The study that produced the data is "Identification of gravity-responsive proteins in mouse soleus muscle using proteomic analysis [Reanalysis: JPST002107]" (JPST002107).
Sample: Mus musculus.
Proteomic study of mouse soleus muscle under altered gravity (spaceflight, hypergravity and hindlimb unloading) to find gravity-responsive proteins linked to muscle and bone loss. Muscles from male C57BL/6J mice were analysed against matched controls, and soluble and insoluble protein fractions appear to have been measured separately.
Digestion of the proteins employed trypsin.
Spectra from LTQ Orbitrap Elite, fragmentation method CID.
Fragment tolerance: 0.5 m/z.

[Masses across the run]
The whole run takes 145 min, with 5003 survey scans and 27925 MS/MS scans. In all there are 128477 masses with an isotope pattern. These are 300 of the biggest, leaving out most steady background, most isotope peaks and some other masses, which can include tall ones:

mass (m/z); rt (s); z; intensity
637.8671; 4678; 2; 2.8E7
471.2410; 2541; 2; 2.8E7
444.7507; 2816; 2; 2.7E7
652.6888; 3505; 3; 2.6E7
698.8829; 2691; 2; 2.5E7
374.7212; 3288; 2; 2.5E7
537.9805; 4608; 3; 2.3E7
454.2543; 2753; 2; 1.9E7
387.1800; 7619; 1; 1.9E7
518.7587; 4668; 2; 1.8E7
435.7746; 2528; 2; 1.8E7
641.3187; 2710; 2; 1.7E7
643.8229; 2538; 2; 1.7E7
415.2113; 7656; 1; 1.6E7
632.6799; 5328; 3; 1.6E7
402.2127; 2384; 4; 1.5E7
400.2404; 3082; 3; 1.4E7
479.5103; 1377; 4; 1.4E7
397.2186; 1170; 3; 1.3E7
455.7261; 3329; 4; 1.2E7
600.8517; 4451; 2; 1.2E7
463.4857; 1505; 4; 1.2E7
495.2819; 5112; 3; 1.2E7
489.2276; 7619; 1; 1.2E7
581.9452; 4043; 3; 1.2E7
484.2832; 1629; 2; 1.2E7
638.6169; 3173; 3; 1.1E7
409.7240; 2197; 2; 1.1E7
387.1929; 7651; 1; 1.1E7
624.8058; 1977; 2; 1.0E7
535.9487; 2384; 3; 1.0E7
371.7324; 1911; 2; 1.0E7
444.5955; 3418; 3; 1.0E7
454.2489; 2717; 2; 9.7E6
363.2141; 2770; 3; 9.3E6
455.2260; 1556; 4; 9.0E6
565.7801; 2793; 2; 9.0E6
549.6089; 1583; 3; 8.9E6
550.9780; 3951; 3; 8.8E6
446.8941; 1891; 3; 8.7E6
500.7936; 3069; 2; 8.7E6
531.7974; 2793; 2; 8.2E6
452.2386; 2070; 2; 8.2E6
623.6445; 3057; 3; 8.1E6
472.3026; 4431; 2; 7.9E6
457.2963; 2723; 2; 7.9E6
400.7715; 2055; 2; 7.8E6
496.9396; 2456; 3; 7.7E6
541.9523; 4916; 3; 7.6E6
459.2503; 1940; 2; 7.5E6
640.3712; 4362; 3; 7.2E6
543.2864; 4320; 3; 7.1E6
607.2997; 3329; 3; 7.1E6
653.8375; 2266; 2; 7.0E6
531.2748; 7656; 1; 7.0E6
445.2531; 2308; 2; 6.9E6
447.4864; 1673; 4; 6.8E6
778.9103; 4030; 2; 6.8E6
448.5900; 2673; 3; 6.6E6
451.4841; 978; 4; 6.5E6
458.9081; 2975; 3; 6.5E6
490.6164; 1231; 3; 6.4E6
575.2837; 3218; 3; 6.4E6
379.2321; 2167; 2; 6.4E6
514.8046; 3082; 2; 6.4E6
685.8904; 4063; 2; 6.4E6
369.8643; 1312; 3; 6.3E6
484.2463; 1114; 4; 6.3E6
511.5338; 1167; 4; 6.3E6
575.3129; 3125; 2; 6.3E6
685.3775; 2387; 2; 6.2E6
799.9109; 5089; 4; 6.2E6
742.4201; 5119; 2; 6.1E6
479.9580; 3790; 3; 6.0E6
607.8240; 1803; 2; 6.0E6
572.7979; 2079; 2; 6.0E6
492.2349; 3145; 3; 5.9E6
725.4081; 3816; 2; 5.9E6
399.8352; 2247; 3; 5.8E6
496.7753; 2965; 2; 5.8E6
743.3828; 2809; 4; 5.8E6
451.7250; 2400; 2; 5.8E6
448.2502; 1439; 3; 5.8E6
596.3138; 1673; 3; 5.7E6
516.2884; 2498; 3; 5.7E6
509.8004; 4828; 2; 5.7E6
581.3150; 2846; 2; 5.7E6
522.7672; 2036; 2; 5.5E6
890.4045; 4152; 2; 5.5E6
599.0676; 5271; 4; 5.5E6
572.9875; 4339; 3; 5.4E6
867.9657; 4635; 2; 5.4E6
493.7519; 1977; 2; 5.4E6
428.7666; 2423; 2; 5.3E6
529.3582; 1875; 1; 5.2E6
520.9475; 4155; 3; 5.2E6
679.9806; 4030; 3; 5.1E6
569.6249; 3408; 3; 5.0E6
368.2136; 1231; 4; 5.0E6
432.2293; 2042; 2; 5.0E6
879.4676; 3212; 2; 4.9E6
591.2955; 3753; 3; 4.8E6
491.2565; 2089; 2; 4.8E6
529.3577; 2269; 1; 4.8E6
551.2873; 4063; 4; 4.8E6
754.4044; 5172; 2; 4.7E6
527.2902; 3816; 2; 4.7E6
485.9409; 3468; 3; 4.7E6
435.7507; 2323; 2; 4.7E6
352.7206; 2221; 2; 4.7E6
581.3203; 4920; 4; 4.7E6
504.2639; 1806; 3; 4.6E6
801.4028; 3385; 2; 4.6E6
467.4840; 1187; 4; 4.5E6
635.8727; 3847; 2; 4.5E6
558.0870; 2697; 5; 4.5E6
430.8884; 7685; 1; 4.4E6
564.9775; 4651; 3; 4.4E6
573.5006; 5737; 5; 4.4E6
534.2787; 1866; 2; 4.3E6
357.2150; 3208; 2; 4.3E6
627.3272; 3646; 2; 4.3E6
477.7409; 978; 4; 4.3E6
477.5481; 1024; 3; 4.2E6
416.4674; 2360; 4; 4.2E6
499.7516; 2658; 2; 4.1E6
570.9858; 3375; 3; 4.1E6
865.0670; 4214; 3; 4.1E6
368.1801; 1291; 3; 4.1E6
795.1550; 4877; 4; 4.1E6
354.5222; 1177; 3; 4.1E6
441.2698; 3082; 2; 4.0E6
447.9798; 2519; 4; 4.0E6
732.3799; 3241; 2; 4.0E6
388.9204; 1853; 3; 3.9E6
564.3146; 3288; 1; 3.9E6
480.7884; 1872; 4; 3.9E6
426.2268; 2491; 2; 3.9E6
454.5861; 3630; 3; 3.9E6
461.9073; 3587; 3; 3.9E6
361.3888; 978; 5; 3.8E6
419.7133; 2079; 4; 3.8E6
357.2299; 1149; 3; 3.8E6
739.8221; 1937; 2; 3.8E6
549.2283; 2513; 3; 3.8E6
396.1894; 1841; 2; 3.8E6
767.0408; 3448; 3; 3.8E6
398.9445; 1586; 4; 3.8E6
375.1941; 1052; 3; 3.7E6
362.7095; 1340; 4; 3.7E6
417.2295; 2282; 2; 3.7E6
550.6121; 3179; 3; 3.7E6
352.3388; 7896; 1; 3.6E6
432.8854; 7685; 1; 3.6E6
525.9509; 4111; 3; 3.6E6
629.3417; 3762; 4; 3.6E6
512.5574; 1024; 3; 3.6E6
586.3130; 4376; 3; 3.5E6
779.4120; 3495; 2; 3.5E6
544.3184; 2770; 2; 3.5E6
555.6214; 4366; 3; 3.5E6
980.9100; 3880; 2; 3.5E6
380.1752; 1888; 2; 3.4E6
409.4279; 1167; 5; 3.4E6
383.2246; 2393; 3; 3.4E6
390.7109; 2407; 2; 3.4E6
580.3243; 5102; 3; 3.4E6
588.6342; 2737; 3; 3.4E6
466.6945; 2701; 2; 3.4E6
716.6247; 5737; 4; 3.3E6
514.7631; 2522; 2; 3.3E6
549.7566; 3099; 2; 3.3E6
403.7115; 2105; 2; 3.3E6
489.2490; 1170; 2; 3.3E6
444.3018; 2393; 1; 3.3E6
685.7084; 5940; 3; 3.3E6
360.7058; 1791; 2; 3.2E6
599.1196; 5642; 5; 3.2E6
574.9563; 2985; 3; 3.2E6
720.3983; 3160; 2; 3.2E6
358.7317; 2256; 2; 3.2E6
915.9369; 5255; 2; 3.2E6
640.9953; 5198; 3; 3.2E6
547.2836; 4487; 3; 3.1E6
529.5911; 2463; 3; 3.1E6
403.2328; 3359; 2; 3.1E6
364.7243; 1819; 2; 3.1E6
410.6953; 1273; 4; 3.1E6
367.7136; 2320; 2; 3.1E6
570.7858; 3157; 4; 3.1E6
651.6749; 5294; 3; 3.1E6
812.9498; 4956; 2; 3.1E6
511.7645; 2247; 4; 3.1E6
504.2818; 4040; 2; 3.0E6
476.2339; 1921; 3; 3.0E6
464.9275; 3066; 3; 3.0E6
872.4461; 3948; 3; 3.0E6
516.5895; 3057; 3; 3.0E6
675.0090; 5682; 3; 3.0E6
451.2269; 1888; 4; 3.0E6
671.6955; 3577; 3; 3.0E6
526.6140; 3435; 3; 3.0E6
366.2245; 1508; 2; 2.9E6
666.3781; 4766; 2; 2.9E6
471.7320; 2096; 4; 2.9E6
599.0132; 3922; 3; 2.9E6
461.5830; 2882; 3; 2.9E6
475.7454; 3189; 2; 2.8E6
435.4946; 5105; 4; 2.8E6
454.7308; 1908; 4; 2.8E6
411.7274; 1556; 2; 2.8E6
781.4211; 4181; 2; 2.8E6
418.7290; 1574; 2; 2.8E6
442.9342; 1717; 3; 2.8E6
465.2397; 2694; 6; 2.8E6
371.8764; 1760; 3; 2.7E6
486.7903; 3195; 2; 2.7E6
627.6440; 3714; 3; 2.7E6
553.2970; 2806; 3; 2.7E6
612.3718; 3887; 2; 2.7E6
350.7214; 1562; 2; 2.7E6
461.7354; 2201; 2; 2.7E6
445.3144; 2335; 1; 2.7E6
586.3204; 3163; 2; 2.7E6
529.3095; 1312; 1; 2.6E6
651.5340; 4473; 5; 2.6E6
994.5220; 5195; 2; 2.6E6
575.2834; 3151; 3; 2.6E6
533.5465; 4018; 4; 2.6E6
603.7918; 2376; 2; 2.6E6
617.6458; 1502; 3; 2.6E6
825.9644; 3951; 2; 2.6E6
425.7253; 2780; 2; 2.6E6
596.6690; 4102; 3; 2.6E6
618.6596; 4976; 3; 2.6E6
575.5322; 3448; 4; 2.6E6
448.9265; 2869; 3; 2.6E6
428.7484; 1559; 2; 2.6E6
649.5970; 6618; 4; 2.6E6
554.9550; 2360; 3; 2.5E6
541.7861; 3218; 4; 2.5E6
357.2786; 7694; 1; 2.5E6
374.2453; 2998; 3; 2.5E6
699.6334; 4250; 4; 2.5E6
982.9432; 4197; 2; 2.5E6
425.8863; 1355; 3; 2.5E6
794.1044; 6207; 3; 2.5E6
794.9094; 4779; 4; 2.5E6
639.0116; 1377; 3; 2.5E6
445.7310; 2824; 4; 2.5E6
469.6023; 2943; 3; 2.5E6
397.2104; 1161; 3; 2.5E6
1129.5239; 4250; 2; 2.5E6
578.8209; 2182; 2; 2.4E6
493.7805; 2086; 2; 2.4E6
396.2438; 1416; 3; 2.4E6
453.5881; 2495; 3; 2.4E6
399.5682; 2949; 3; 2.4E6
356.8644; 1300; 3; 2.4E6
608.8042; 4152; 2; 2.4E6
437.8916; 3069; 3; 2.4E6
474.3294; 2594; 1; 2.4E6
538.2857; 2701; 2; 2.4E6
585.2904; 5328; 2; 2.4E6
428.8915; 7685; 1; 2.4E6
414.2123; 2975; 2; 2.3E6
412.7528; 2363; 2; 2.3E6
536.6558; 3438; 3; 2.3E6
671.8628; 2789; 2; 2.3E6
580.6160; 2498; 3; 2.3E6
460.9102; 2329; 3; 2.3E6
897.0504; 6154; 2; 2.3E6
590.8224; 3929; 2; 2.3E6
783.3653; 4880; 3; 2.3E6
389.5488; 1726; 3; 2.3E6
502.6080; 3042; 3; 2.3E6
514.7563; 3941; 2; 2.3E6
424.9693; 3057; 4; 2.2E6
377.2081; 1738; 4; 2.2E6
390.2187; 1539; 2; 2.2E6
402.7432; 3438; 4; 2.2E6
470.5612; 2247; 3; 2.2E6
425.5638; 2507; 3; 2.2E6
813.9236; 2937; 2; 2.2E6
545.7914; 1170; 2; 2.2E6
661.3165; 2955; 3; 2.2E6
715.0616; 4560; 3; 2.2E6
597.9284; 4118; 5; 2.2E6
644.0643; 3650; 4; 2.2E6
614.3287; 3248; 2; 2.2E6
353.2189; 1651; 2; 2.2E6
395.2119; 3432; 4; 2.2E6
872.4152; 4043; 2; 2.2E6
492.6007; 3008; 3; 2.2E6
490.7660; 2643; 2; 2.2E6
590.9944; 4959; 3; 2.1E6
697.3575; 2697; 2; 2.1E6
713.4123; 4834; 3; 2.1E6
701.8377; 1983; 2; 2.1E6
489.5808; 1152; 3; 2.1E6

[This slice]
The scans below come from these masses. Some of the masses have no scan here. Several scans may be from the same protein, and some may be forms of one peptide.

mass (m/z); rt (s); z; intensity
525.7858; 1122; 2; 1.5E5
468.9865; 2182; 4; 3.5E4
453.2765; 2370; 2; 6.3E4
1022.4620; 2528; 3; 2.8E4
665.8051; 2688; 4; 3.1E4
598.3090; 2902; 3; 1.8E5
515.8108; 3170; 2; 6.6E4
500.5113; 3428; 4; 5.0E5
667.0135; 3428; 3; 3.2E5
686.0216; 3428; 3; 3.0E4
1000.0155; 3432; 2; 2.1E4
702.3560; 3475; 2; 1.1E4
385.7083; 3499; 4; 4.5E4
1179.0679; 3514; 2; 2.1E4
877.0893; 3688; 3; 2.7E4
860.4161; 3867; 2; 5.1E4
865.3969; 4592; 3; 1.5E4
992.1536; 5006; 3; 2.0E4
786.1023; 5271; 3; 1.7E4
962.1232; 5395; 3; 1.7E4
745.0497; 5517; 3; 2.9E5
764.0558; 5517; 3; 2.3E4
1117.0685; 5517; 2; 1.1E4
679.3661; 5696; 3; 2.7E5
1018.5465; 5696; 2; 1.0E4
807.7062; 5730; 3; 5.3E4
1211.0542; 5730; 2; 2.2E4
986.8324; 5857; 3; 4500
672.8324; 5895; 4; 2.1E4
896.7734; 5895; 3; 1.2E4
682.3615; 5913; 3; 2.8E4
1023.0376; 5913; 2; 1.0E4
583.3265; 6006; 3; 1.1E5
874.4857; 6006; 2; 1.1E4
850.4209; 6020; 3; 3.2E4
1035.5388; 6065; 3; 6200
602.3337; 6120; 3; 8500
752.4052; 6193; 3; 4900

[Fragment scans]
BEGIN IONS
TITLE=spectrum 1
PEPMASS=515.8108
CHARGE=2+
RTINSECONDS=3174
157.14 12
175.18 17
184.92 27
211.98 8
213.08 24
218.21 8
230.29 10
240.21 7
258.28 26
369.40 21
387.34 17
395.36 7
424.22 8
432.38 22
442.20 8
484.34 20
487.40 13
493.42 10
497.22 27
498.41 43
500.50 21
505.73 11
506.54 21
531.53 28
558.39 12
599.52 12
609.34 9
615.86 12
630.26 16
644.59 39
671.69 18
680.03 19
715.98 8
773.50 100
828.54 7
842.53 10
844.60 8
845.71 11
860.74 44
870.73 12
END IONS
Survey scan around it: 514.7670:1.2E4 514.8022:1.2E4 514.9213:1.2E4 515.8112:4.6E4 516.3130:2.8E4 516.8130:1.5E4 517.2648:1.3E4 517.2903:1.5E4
Peak identities:
218.21: y2 +AK
432.38: y4 +TL
531.53: y5 +V
644.59: y6 +I
773.50: y7 +E
860.74: y8 +S
258.28: b2 +(cam)-LS
387.34: b3 +E
500.50: b4 +I
599.52: b5 +V
240.21: b2-18
369.40: b3-18
230.29: a2
Putative IDs:
1. (cam)-LSEIVTLAK (confidence 85%)

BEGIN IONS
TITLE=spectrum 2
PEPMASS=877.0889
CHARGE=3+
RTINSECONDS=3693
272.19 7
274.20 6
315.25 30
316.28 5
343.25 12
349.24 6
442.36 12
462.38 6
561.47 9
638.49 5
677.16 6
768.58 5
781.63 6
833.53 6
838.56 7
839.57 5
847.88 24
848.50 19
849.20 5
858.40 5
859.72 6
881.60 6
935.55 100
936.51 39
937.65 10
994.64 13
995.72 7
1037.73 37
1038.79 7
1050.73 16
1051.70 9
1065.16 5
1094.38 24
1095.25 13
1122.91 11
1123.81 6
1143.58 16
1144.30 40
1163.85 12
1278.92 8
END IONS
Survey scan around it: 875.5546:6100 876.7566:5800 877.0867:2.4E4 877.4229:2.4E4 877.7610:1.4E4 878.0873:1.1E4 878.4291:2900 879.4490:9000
Peak identities:
349.24: y3 +SSR
462.38: y4 +L
561.47: y5 +V
838.56: y7 +NY
935.55: y8 +P
1050.73: y9 +D
1163.85: y10 +L
1278.92: y11 +D
1065.16: y19(2+)
274.20: b2 +(cam)-TD
638.49: b5 +LNH
881.60: b7 +EN
994.64: b8 +L
847.88: b15(2+)
781.63: b14-18(2+)
936.51: y8+i
995.72: b8+i
1051.70: y9+i
Putative IDs:
1. (cam)-TDLNHENLKGGDDLDPNYVLSSR (confidence 65%)
2. TD(cam)LNHENLKGGDDLDPNYVLSSR (confidence 5%)

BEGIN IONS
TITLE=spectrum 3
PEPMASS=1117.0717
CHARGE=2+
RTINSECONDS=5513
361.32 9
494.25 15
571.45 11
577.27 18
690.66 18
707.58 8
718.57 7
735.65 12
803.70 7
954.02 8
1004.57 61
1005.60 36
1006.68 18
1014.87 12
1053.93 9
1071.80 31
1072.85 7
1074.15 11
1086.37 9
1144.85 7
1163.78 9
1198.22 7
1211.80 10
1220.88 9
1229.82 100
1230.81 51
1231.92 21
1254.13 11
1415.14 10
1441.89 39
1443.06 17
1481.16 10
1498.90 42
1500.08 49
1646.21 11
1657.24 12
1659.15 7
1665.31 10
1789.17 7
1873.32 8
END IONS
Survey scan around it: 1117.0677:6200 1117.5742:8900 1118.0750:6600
Peak identities:
361.32: y3 +ITK
577.27: y5 +TD
690.66: y6 +L
803.70: y7 +I
1014.87: y9 +PN
1071.80: y10 +G
1229.82: y12 +GT
1441.89: y14 +PD
1498.90: y15 +G
1646.21: y16 +F
735.65: b5
1004.57: b8 +GPD
1657.24: b15
1873.32: b17 +TD
1211.80: y12-18
1789.17: y17-17
571.45: b4-17
718.57: b5-17
1144.85: b10-18
707.58: a5
1005.60: b8+i
1072.85: y10+i
1230.81: y12+i
1443.06: y14+i
Putative IDs:
1. KIWC(cam)FGPDGTGPNILTDITK (confidence 99%)

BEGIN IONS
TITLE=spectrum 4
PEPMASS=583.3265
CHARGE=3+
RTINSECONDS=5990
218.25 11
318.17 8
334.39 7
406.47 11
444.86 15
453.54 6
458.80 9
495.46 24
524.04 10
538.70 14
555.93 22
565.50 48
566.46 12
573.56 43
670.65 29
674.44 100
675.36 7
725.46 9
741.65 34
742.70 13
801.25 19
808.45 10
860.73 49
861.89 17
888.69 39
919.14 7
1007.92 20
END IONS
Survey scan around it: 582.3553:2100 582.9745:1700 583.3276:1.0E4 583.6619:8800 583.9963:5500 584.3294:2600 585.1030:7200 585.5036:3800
Peak identities:
218.25: y2 +AK
573.56: y5 +ELL
674.44: y6 +T
860.73: y7 +W
1007.92: y8 +F
670.65: b6
741.65: b7 +A
888.69: b8 +F
444.86: b8(2+)
495.46: y8-18(2+)
675.36: y6+i
742.70: b7+i
861.89: y7+i
Putative IDs:
1. LKAEEVAFWTELLAK (confidence 99%)

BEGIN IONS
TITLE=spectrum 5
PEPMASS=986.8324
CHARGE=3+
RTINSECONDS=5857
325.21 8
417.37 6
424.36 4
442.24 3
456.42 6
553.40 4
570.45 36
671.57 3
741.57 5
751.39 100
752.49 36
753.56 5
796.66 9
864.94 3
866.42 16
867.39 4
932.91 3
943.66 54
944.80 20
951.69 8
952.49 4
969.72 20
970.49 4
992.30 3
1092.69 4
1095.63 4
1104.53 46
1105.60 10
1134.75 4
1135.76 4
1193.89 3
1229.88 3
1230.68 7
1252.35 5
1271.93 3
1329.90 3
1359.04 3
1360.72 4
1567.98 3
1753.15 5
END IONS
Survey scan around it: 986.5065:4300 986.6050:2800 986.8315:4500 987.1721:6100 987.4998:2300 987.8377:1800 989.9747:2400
Peak identities:
751.39: y7
866.42: y8 +D
1092.69: y10 +LL
1229.88: y11 +H
969.72: y17(2+)
1252.35: y22(2+)
456.42: b4
1134.75: b10
1271.93: b11 +H
1104.53: b19(2+)
1095.63: b19-18(2+)
752.49: y7+i
867.39: y8+i
Putative IDs:
1. IRADAYFSPIHSQ(deam)LEHLLDPSSFTGR (confidence 65%)
2. IRADAYFSPIHSQLEHLLDPSSFTGR isolated at M+1 (confidence 5%)

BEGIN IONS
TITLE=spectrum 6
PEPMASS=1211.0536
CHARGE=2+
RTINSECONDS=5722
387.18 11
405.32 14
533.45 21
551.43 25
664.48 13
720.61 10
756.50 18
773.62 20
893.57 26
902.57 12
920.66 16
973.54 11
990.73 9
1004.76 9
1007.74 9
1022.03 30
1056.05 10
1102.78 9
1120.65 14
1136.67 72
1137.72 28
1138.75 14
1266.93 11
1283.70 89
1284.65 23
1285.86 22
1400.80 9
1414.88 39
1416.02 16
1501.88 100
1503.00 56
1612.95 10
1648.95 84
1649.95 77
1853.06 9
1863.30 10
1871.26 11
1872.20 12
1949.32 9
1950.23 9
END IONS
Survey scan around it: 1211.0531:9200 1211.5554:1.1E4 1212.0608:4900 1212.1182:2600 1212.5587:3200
Peak identities:
551.43: y4
664.48: y5 +I
893.57: y7 +TQ
1022.03: y8 +Q
1136.67: y9 +D
1283.70: y10 +F
1414.88: y11 +M
1501.88: y12 +S
1648.95: y13 +F
1949.32: y16 +SNV
773.62: b9
920.66: b10 +F
1007.74: b11 +S
1400.80: b14 +MFD
405.32: y3-18
533.45: y4-18
1004.76: y8-17
1102.78: y19-18(2+)
756.50: b9-17
902.57: b10-18
990.73: b11-17
1120.65: b12-18
1612.95: b16-17
1853.06: b18-18
1137.72: y9+i
1284.65: y10+i
1416.02: y11+i
1503.00: y12+i
1649.95: y13+i
1950.23: y16+i
Putative IDs:
1. AGAEGSSNVFSMFDQTQIQEFK (confidence 90%)

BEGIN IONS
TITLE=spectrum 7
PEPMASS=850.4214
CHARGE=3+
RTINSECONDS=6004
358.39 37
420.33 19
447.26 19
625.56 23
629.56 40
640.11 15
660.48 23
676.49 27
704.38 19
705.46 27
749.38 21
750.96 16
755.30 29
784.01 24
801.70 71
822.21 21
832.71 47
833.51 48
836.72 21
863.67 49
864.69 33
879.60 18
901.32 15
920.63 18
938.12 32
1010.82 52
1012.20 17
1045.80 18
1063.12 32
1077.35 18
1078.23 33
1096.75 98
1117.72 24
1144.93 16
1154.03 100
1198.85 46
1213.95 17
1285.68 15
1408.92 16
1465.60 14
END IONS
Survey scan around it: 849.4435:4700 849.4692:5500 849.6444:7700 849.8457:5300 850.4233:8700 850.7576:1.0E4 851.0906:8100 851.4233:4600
Peak identities:
358.39: y3 +NPK
629.56: y6 +TGL
863.67: y8 +SF
1010.82: y9 +F
1198.85: y11 +GM
676.49: b12(2+)
1408.92: b13 +G
1096.75: b20(2+)
1154.03: b21(2+) +N
1144.93: b21-18(2+)
864.69: y8+i
Putative IDs:
1. TPGTWSHITEQIGMFSFTGLNPK (confidence 90%)

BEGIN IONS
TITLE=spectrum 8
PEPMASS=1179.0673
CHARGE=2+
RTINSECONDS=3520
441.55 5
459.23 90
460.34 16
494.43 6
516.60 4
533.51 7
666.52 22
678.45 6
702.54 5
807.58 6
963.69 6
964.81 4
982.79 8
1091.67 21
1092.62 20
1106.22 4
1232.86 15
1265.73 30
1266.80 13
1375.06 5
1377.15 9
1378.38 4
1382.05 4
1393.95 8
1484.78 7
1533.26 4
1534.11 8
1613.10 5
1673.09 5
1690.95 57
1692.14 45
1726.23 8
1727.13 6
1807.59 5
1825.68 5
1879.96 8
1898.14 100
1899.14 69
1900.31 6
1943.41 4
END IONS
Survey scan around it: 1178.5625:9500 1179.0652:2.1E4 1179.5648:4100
Peak identities: -
Putative IDs: unidentified

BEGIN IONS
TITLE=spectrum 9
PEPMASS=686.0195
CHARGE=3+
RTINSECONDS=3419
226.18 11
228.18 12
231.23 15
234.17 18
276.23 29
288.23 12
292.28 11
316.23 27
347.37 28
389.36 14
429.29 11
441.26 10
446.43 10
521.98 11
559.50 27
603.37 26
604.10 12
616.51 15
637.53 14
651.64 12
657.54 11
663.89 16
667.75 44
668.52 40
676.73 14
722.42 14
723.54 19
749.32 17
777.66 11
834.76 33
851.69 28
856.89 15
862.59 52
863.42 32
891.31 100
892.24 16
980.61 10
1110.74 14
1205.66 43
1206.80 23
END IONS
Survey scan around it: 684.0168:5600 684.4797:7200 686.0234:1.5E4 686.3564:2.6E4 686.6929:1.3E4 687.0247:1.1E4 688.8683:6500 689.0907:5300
Peak identities:
234.17: y2 +SK
347.37: y3 +L
559.50: y5 +PD
722.42: y6 +Y
980.61: y8 +EE
777.66: y12(2+)
834.76: y13(2+) +N
891.31: y14(2+) +L
276.23: b2 +FK
389.36: b3 +L
667.75: b10(2+)
749.32: b11(2+) +Y
603.37: y10(2+) or b9(2+)
851.69: b6 or y7
1205.66: y10 or b9
Putative IDs:
1. FKLNYK(cam)PQEEYPDLSK (confidence 65%)

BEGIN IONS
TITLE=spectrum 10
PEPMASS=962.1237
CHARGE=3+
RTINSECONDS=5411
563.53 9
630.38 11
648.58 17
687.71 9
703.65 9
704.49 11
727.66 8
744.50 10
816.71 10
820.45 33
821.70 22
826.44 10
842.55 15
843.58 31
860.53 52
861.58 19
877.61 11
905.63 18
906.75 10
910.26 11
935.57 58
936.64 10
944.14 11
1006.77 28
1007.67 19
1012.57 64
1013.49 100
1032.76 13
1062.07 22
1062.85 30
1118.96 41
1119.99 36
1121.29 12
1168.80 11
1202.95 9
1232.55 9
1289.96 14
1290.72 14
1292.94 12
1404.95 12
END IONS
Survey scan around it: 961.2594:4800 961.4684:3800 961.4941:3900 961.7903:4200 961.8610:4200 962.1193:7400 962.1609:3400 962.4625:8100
Peak identities:
648.58: y5
727.66: y11(2+)
1012.57: y16(2+)
860.53: b8
1013.49: b17(2+)
843.58: b8-17
630.38: b6-18 or y5-18
744.50: b7-17 or y6-17
842.55: y13(2+) or b8-18
1062.07: b18(2+) or y17(2+)
1118.96: y18(2+) or b19(2+)
1290.72: y10 or y21(2+)
861.58: b8+i
Putative IDs:
1. SSEMNVLVPQDDDYREFPIPEQFK isolated at M+1 (confidence 80%)
2. SSEMNVLVPQDDDYREFPIPEQ(deam)FK (confidence 5%)

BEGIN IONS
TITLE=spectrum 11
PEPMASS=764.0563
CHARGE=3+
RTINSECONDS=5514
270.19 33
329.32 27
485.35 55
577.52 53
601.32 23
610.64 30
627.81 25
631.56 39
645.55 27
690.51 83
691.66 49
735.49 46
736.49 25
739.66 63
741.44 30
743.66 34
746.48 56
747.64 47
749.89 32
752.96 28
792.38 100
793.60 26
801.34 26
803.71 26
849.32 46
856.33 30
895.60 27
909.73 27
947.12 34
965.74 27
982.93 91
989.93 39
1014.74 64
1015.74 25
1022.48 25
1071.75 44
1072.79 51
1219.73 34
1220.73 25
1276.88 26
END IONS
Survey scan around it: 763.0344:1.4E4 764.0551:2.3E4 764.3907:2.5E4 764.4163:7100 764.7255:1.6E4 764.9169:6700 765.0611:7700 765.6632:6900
Peak identities: -
Putative IDs: no reliable match

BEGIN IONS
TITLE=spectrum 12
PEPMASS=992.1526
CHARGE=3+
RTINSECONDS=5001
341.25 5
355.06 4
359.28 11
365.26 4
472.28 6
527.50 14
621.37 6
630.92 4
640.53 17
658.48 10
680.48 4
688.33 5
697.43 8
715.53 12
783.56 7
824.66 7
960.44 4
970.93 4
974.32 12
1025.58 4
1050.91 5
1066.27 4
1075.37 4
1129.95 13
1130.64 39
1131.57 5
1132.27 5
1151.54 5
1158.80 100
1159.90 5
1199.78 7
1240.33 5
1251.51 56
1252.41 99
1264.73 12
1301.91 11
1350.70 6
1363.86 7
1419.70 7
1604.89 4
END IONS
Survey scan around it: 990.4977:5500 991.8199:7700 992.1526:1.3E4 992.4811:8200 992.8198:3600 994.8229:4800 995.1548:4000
Peak identities:
824.66: y7
1363.86: y12
1604.89: y15 +IAG
1025.58: y19(2+)
1130.64: y21(2+) +PL
1158.80: y22(2+) +G
1252.41: y23(2+) +W
1301.91: y24(2+) +V
472.28: b5
658.48: b6 +W
715.53: b7 +G
640.53: b6-18
697.43: b7-18
974.32: b19-18(2+)
Putative IDs:
1. ITSAVWGPLGEC(cam)VIAGHESGELN(deam)QYSAK (confidence 35%)
2. ITSAVWGPLGEC(cam)VIAGHESGELNQYSAK isolated at M+1 (confidence 30%)
3. ITSAVWGPLGEC(cam)VIAGHESGELNQ(deam)YSAK (confidence 20%)

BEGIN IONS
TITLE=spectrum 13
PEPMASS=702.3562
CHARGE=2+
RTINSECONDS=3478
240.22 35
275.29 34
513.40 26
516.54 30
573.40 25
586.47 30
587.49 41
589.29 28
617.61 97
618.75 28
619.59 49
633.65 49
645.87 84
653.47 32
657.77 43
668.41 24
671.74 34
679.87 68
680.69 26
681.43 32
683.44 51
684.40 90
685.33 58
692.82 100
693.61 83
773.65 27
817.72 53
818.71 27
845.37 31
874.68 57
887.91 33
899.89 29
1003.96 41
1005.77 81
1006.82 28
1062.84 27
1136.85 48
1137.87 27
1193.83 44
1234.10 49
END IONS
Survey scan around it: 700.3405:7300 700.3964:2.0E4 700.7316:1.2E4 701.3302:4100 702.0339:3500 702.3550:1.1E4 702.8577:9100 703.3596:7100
Peak identities:
516.54: y5
773.65: y7 +AE(cam)
874.68: y8 +T
1005.77: y9 +M
1062.84: y10 +G
1193.83: y11 +M
645.87: y12(2+) +P
513.40: b5-17
1006.82: y9+i
Putative IDs:
1. LPMGMTAE(cam)NLAAK (confidence 15%)
2. LPMGMTAENLAAK(cam) (confidence 10%)

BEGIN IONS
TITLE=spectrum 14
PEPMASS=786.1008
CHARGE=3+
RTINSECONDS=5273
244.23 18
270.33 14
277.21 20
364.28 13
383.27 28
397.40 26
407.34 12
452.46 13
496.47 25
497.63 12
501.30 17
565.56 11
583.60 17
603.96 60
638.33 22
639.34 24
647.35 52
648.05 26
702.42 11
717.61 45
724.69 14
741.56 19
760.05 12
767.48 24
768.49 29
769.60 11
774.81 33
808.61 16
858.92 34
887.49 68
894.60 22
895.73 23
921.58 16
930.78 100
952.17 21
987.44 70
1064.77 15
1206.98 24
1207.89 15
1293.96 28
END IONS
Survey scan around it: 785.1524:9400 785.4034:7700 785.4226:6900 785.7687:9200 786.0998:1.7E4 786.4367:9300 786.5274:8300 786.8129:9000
Peak identities:
244.23: y2 +PK
808.61: y15(2+)
858.92: y16(2+) +T
887.49: y17(2+) +G
930.78: y18(2+) +S
987.44: y19(2+) +I
270.33: b3 +VAV
383.27: b4 +L
496.47: b5 +I
583.60: b6 +S
741.56: b8 +GT
921.58: b19(2+)
565.56: b6-18
648.05: b14-18(2+)
Putative IDs:
1. VAVLISGTGSN(deam)LQALIDSTRDPK (confidence 50%)
2. VAVLISGTGSNLQ(deam)ALIDSTRDPK (confidence 30%)

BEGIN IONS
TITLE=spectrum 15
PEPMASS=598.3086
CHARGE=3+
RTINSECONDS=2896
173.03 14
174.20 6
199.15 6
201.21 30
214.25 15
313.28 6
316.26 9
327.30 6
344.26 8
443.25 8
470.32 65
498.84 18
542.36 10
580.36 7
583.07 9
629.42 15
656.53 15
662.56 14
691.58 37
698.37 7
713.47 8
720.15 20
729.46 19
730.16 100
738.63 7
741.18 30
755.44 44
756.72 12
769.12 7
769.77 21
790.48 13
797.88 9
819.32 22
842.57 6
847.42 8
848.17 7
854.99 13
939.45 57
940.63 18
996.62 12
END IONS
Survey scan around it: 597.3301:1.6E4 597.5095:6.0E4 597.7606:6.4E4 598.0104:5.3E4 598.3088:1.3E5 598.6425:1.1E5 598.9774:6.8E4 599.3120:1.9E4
Peak identities:
470.32: y4
713.47: y6 +DQ
842.57: y7 +E
939.45: y8 +P
691.58: y12(2+)
741.18: y13(2+) +V
790.48: y14(2+) +V
819.32: y15(2+) +G
214.25: b2 +(cam)-VG
313.28: b3 +V
755.44: b7
662.56: b12(2+)
580.36: y5-18
940.63: y8+i
Putative IDs:
1. (cam)-VGVVDEVVPEDQVHSK (confidence 70%)

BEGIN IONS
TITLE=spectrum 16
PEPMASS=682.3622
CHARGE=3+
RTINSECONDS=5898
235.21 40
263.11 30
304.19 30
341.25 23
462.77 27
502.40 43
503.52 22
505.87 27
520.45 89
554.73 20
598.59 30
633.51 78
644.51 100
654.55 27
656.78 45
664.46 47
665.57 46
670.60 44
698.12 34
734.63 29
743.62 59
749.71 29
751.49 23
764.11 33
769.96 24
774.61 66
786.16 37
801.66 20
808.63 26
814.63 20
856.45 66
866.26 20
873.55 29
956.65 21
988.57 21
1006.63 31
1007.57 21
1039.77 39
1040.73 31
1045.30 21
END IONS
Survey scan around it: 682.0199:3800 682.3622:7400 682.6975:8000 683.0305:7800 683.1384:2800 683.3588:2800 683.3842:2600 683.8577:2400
Peak identities:
304.19: y2 +ER
644.51: y5 +NLL
743.62: y6 +V
814.63: y7 +A
1039.77: y9 +PQ
656.78: y12(2+) +NAS
856.45: y16(2+)
633.51: b6
734.63: b7 +T
1006.63: b10 +NAS
956.65: y18-18(2+)
502.40: b5-18
749.71: b15-18(2+)
235.21: a2
520.45: y9(2+) or b5
1007.57: b10+i
1040.73: y9+i
Putative IDs:
1. DFASVLTNASPQAVNLLER (confidence 99%)

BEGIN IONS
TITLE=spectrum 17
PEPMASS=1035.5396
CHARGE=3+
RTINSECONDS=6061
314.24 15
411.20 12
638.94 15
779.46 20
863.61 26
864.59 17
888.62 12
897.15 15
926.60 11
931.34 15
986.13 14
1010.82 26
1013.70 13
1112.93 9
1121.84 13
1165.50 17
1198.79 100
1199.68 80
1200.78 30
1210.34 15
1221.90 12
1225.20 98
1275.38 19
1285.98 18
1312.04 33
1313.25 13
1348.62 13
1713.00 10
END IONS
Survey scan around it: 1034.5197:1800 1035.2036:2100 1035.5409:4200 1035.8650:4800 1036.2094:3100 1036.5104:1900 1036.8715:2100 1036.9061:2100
Peak identities:
863.61: y8
1010.82: y9 +F
1198.79: y11 +GM
1312.04: y12 +I
1275.38: y23(2+)
314.24: b3 +LEA
897.15: b16(2+)
864.59: y8+i
1199.68: y11+i
Putative IDs:
1. LEALKTPGTWSHITEQIGMFSFTGLNPK isolated at M+1 (confidence 45%)
2. LEALKTPGTWSHITEQ(deam)IGMFSFTGLNPK (confidence 10%)

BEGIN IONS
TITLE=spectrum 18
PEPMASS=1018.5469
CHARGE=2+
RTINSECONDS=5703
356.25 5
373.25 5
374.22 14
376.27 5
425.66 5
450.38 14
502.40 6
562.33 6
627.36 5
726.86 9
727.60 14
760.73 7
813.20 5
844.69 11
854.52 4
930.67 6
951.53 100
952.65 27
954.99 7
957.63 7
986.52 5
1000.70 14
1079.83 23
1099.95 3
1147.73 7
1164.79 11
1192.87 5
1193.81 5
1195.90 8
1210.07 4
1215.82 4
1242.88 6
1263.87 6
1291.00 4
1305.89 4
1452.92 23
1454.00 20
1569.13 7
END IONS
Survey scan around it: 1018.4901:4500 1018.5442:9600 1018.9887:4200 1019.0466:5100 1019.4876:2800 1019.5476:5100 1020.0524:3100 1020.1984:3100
Peak identities:
450.38: y3 +FQR
854.52: y7
951.53: y8 +P
1079.83: y9 +K
1192.87: y10 +L
1452.92: y12 +PY
726.86: y12(2+)
356.25: b3 +LLE
844.69: b7
957.63: b8 +L
1164.79: b10-18
1569.13: b14-18
952.65: y8+i
Putative IDs:
1. LLEIDPYLKPFAADFQR (confidence 90%)

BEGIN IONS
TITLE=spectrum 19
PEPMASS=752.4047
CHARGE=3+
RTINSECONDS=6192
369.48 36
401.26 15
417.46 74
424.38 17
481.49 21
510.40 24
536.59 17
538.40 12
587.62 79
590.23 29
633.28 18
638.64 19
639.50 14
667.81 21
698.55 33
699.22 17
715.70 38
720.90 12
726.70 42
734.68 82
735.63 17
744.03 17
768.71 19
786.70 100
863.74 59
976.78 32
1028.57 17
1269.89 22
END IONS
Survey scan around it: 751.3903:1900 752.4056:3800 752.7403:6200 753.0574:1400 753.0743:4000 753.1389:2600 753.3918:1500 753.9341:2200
Peak identities:
417.46: y3 +LER
587.62: y5 +GL
715.70: y6 +Q
786.70: y7 +A
1028.57: b10
1269.89: b12 +LQ
863.74: b17(2+)
976.78: b19(2+) +LL
698.55: y6-17
726.70: b14-18(2+)
768.71: y7-18 or b8-17
Putative IDs:
1. ALGSNLQTENLQSLAQGLLER (confidence 90%)

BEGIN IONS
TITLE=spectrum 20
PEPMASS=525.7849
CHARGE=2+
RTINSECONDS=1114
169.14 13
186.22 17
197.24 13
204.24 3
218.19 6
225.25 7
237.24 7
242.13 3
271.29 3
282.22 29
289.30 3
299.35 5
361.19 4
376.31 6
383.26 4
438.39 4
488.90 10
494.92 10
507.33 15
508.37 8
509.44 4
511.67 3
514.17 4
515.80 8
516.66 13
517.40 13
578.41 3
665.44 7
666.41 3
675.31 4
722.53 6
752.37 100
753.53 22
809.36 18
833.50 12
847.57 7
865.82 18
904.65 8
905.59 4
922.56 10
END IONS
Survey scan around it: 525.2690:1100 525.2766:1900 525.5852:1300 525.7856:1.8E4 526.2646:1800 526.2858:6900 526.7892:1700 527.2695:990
Peak identities:
218.19: y2 +AK
289.30: y3 +A
376.31: y4 +S
507.33: y5 +M
578.41: y6 +A
665.44: y7 +S
752.37: y8 +S
186.22: b1 +(cam)-K
299.35: b2 +L
675.31: b6
833.50: b8 +SA
904.65: b9 +A
847.57: y9-18
282.22: b2-17
516.66: parent-18(2+)
666.41: y7+i
753.53: y8+i
905.59: b9+i
Putative IDs:
1. (cam)-KLSSAMSAAK (confidence 55%)
2. K(cam)LSSAMSAAK (confidence 20%)

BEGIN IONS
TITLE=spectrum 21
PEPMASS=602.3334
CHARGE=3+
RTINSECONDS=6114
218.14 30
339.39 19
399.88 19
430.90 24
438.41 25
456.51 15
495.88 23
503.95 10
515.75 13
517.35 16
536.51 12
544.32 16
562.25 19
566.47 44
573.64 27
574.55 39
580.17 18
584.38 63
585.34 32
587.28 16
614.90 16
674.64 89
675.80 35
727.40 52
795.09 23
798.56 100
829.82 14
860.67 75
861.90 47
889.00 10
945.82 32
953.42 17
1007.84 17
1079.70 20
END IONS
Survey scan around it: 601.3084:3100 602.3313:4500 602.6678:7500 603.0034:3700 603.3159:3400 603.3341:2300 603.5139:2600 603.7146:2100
Peak identities:
218.14: y2 +AK
573.64: y5 +ELL
674.64: y6 +T
860.67: y7 +W
430.90: y7(2+)
1007.84: y8 +F
727.40: b6
798.56: b7 +A
399.88: b7(2+)
945.82: b8 +F
566.47: b9(2+) +W
675.80: y6+i
Putative IDs:
1. (cam)-LKAEEVAFWTELLAK (confidence 40%)
2. LK(cam)AEEVAFWTELLAK (confidence 15%)
3. LKAEE(cam)VAFWTELLAK (confidence 5%)
4. LKAE(cam)EVAFWTELLAK (confidence 5%)

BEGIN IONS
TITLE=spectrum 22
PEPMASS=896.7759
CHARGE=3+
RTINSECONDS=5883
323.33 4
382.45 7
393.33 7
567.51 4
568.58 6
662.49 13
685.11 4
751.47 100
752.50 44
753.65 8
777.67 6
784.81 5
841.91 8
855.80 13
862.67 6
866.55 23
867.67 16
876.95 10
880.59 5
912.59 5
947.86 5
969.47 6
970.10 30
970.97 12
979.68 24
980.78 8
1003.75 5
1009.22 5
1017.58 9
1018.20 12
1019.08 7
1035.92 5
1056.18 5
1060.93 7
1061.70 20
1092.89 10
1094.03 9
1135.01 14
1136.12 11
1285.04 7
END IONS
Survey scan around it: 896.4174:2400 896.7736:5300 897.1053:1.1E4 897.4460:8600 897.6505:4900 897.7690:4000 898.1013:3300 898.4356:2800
Peak identities:
567.51: y5
751.47: y7 +PS
866.55: y8 +D
979.68: y9 +L
1092.89: y10 +L
1017.58: y18(2+)
1135.01: y20(2+) +FS
568.58: b5
855.80: b15(2+)
393.33: a4
980.78: y9+i
1094.03: y10+i
Putative IDs:
1. ADAYFSPIHSQLEHLLDPSSFTGR (confidence 90%)

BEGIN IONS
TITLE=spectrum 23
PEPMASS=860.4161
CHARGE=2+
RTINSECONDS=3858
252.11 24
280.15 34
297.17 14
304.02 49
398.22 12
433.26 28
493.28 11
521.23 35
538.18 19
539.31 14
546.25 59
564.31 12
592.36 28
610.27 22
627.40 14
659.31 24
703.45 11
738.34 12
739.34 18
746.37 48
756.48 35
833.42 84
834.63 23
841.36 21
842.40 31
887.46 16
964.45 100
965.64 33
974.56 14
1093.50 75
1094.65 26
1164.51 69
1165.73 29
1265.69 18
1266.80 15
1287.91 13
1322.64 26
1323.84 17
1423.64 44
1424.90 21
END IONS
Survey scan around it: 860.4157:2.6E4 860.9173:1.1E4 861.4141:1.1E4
Peak identities: -
Putative IDs: not identified

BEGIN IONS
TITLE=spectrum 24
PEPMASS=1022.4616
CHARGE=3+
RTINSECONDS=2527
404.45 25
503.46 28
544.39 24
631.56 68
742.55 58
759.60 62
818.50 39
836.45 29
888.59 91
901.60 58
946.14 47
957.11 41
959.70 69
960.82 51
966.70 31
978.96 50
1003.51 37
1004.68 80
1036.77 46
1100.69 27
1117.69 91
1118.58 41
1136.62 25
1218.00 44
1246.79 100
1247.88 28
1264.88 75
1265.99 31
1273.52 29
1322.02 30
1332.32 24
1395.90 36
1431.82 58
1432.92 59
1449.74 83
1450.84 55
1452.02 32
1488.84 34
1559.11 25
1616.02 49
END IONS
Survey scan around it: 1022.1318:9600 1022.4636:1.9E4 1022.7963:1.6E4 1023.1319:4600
Peak identities:
404.45: y3 +EKQ
503.46: y4 +V
631.56: y6 +GA
759.60: y7 +Q
888.59: y8 +E
959.70: y9 +A
1117.69: y11 +SA
1246.79: y12 +E
1616.02: y16
836.45: b7
1136.62: b10 +GQD
1449.74: b13 +QGQ
1218.00: b23(2+)
1395.90: b27(2+)
1100.69: y11-17
818.50: b7-18
1431.82: b13-18
1273.52: b25-17(2+)
960.82: y9+i
1118.58: y11+i
1247.88: y12+i
1432.92: b13-18+i
1450.84: b13+i
Putative IDs:
1. ETPWHGQGQDQGQGPSQESAAEQGAVEKQ isolated at M+1 (confidence 80%)

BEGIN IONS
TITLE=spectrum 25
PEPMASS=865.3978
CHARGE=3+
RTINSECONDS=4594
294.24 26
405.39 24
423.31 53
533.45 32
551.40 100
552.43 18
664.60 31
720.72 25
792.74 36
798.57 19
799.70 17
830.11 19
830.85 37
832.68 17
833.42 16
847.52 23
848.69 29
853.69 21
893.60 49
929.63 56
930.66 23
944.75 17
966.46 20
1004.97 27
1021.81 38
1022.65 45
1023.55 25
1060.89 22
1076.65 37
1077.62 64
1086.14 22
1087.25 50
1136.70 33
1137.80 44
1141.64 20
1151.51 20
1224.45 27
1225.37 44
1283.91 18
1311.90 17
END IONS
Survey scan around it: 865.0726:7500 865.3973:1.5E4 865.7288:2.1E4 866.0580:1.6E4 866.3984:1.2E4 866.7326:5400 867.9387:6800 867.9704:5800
Compared with scan 6, this peptide measures about 173.08 Da heavier. Recurring here: that scan's y4, y5, y7, y8, y9 and y10.
Peak identities:
294.24: y2 +FK
423.31: y3 +E
551.40: y4 +Q
664.60: y5 +I
792.74: y6 +Q
893.60: y7 +T
1021.81: y8 +Q
1136.70: y9 +D
1283.91: y10 +F
1077.62: b11
1311.90: b13 +SM(ox)
1022.65: b19(2+)
1224.45: b22(2+) +QEF
405.39: y3-18
552.43: y4+i
Putative IDs:
1. RAGAEGSSN(deam)VFSM(ox)FDQTQIQEFK (confidence 65%)
2. RAGAEGSSNVFSM(ox)FDQ(deam)TQIQEFK (confidence 15%)

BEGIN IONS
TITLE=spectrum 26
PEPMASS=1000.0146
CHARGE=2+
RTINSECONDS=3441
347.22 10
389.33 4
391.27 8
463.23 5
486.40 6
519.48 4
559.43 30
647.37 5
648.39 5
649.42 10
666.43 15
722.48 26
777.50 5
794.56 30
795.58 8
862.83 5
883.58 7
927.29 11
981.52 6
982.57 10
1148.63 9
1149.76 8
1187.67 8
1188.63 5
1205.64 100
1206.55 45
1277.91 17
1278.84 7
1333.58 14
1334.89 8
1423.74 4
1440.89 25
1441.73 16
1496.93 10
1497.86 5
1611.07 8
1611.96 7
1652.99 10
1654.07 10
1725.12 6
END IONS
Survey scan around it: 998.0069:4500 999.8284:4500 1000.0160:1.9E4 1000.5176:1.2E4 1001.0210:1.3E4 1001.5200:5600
Peak identities:
347.22: y3 +LSK
559.43: y5 +PD
722.48: y6 +Y
1205.64: y10
1333.58: y11 +K
1496.93: y12 +Y
1611.07: y13 +N
862.83: y14(2+) +L
389.33: b3 +FKL
666.43: b5 +NY
794.56: b6 +K
1148.63: b9 +PQE
1277.91: b10 +E
1440.89: b11 +Y
1652.99: b13 +PD
883.58: b14(2+) +L
1187.67: y10-18
486.40: b4-17
648.39: b5-18
649.42: b5-17
777.50: b6-17
1423.74: b11-17
795.58: b6+i
1206.55: y10+i
1278.84: b10+i
1441.73: b11+i
1497.86: y12+i
1611.96: y13+i
1654.07: b13+i
Putative IDs:
1. FKLNYKPQEEYPDLSK (confidence 99%)

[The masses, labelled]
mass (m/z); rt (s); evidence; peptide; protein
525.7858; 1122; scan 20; (cam)-KLSSAMSAAK (uncertain); Mdh1, if the peptide is right
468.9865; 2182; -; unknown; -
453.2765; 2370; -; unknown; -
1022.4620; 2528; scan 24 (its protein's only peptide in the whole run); ETPWHGQGQDQGQGPSQESAAEQGAVEKQ isolated at M+1 (uncertain); Sypl2, if the peptide is right (rests on one peptide)
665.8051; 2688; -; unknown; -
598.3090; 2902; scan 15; (cam)-VGVVDEVVPEDQVHSK (uncertain); Eci1, if the peptide is right
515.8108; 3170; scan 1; (cam)-LSEIVTLAK; Sucla2
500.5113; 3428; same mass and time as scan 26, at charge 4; FKLNYKPQEEYPDLSK; Ckm
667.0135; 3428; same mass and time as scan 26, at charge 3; FKLNYKPQEEYPDLSK; Ckm
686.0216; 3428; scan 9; FKLNYK(cam)PQEEYPDLSK (uncertain); Ckm, if the peptide is right
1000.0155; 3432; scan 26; FKLNYKPQEEYPDLSK; Ckm
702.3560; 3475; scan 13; LPMGMTAE(cam)NLAAK (only a guess); Acaa2, if the peptide is right
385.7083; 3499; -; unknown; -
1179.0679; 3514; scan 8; unknown; -
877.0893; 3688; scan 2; (cam)-TDLNHENLKGGDDLDPNYVLSSR (uncertain); Ckm, if the peptide is right
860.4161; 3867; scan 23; unknown; -
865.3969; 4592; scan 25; RAGAEGSSN(deam)VFSM(ox)FDQTQIQEFK (uncertain); Myl11, if the peptide is right
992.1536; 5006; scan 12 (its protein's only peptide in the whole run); ITSAVWGPLGEC(cam)VIAGHESGELN(deam)QYSAK (modification uncertain); Eif3i (rests on one peptide)
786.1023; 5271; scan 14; VAVLISGTGSN(deam)LQALIDSTRDPK (only a guess); Gart, if the peptide is right
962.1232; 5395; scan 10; SSEMNVLVPQDDDYREFPIPEQFK isolated at M+1 (modification uncertain); Cap2
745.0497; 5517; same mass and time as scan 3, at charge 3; KIWC(cam)FGPDGTGPNILTDITK; Eef2
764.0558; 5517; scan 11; unknown; -
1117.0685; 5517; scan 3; KIWC(cam)FGPDGTGPNILTDITK; Eef2
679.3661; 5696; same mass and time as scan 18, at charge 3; LLEIDPYLKPFAADFQR; Gbe1
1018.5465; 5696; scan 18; LLEIDPYLKPFAADFQR; Gbe1
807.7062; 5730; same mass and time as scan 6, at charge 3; AGAEGSSNVFSMFDQTQIQEFK; Myl11
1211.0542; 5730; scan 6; AGAEGSSNVFSMFDQTQIQEFK; Myl11
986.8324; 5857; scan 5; IRADAYFSPIHSQ(deam)LEHLLDPSSFTGR (uncertain); Adsl, if the peptide is right
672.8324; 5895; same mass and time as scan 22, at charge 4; ADAYFSPIHSQLEHLLDPSSFTGR; Adsl
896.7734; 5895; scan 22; ADAYFSPIHSQLEHLLDPSSFTGR; Adsl
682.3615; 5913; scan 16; DFASVLTNASPQAVNLLER; Mapk12
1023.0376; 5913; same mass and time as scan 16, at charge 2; DFASVLTNASPQAVNLLER; Mapk12
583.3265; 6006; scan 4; LKAEEVAFWTELLAK; Ces1c
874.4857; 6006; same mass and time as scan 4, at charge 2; LKAEEVAFWTELLAK; Ces1c
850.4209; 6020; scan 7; TPGTWSHITEQIGMFSFTGLNPK; Got1
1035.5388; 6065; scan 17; LEALKTPGTWSHITEQIGMFSFTGLNPK isolated at M+1 (only a guess); Got1, if the peptide is right
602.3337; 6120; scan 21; (cam)-LKAEEVAFWTELLAK (only a guess); Ces1c, if the peptide is right
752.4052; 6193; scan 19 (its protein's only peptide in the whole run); ALGSNLQTENLQSLAQGLLER; Cnksr1 (rests on one peptide)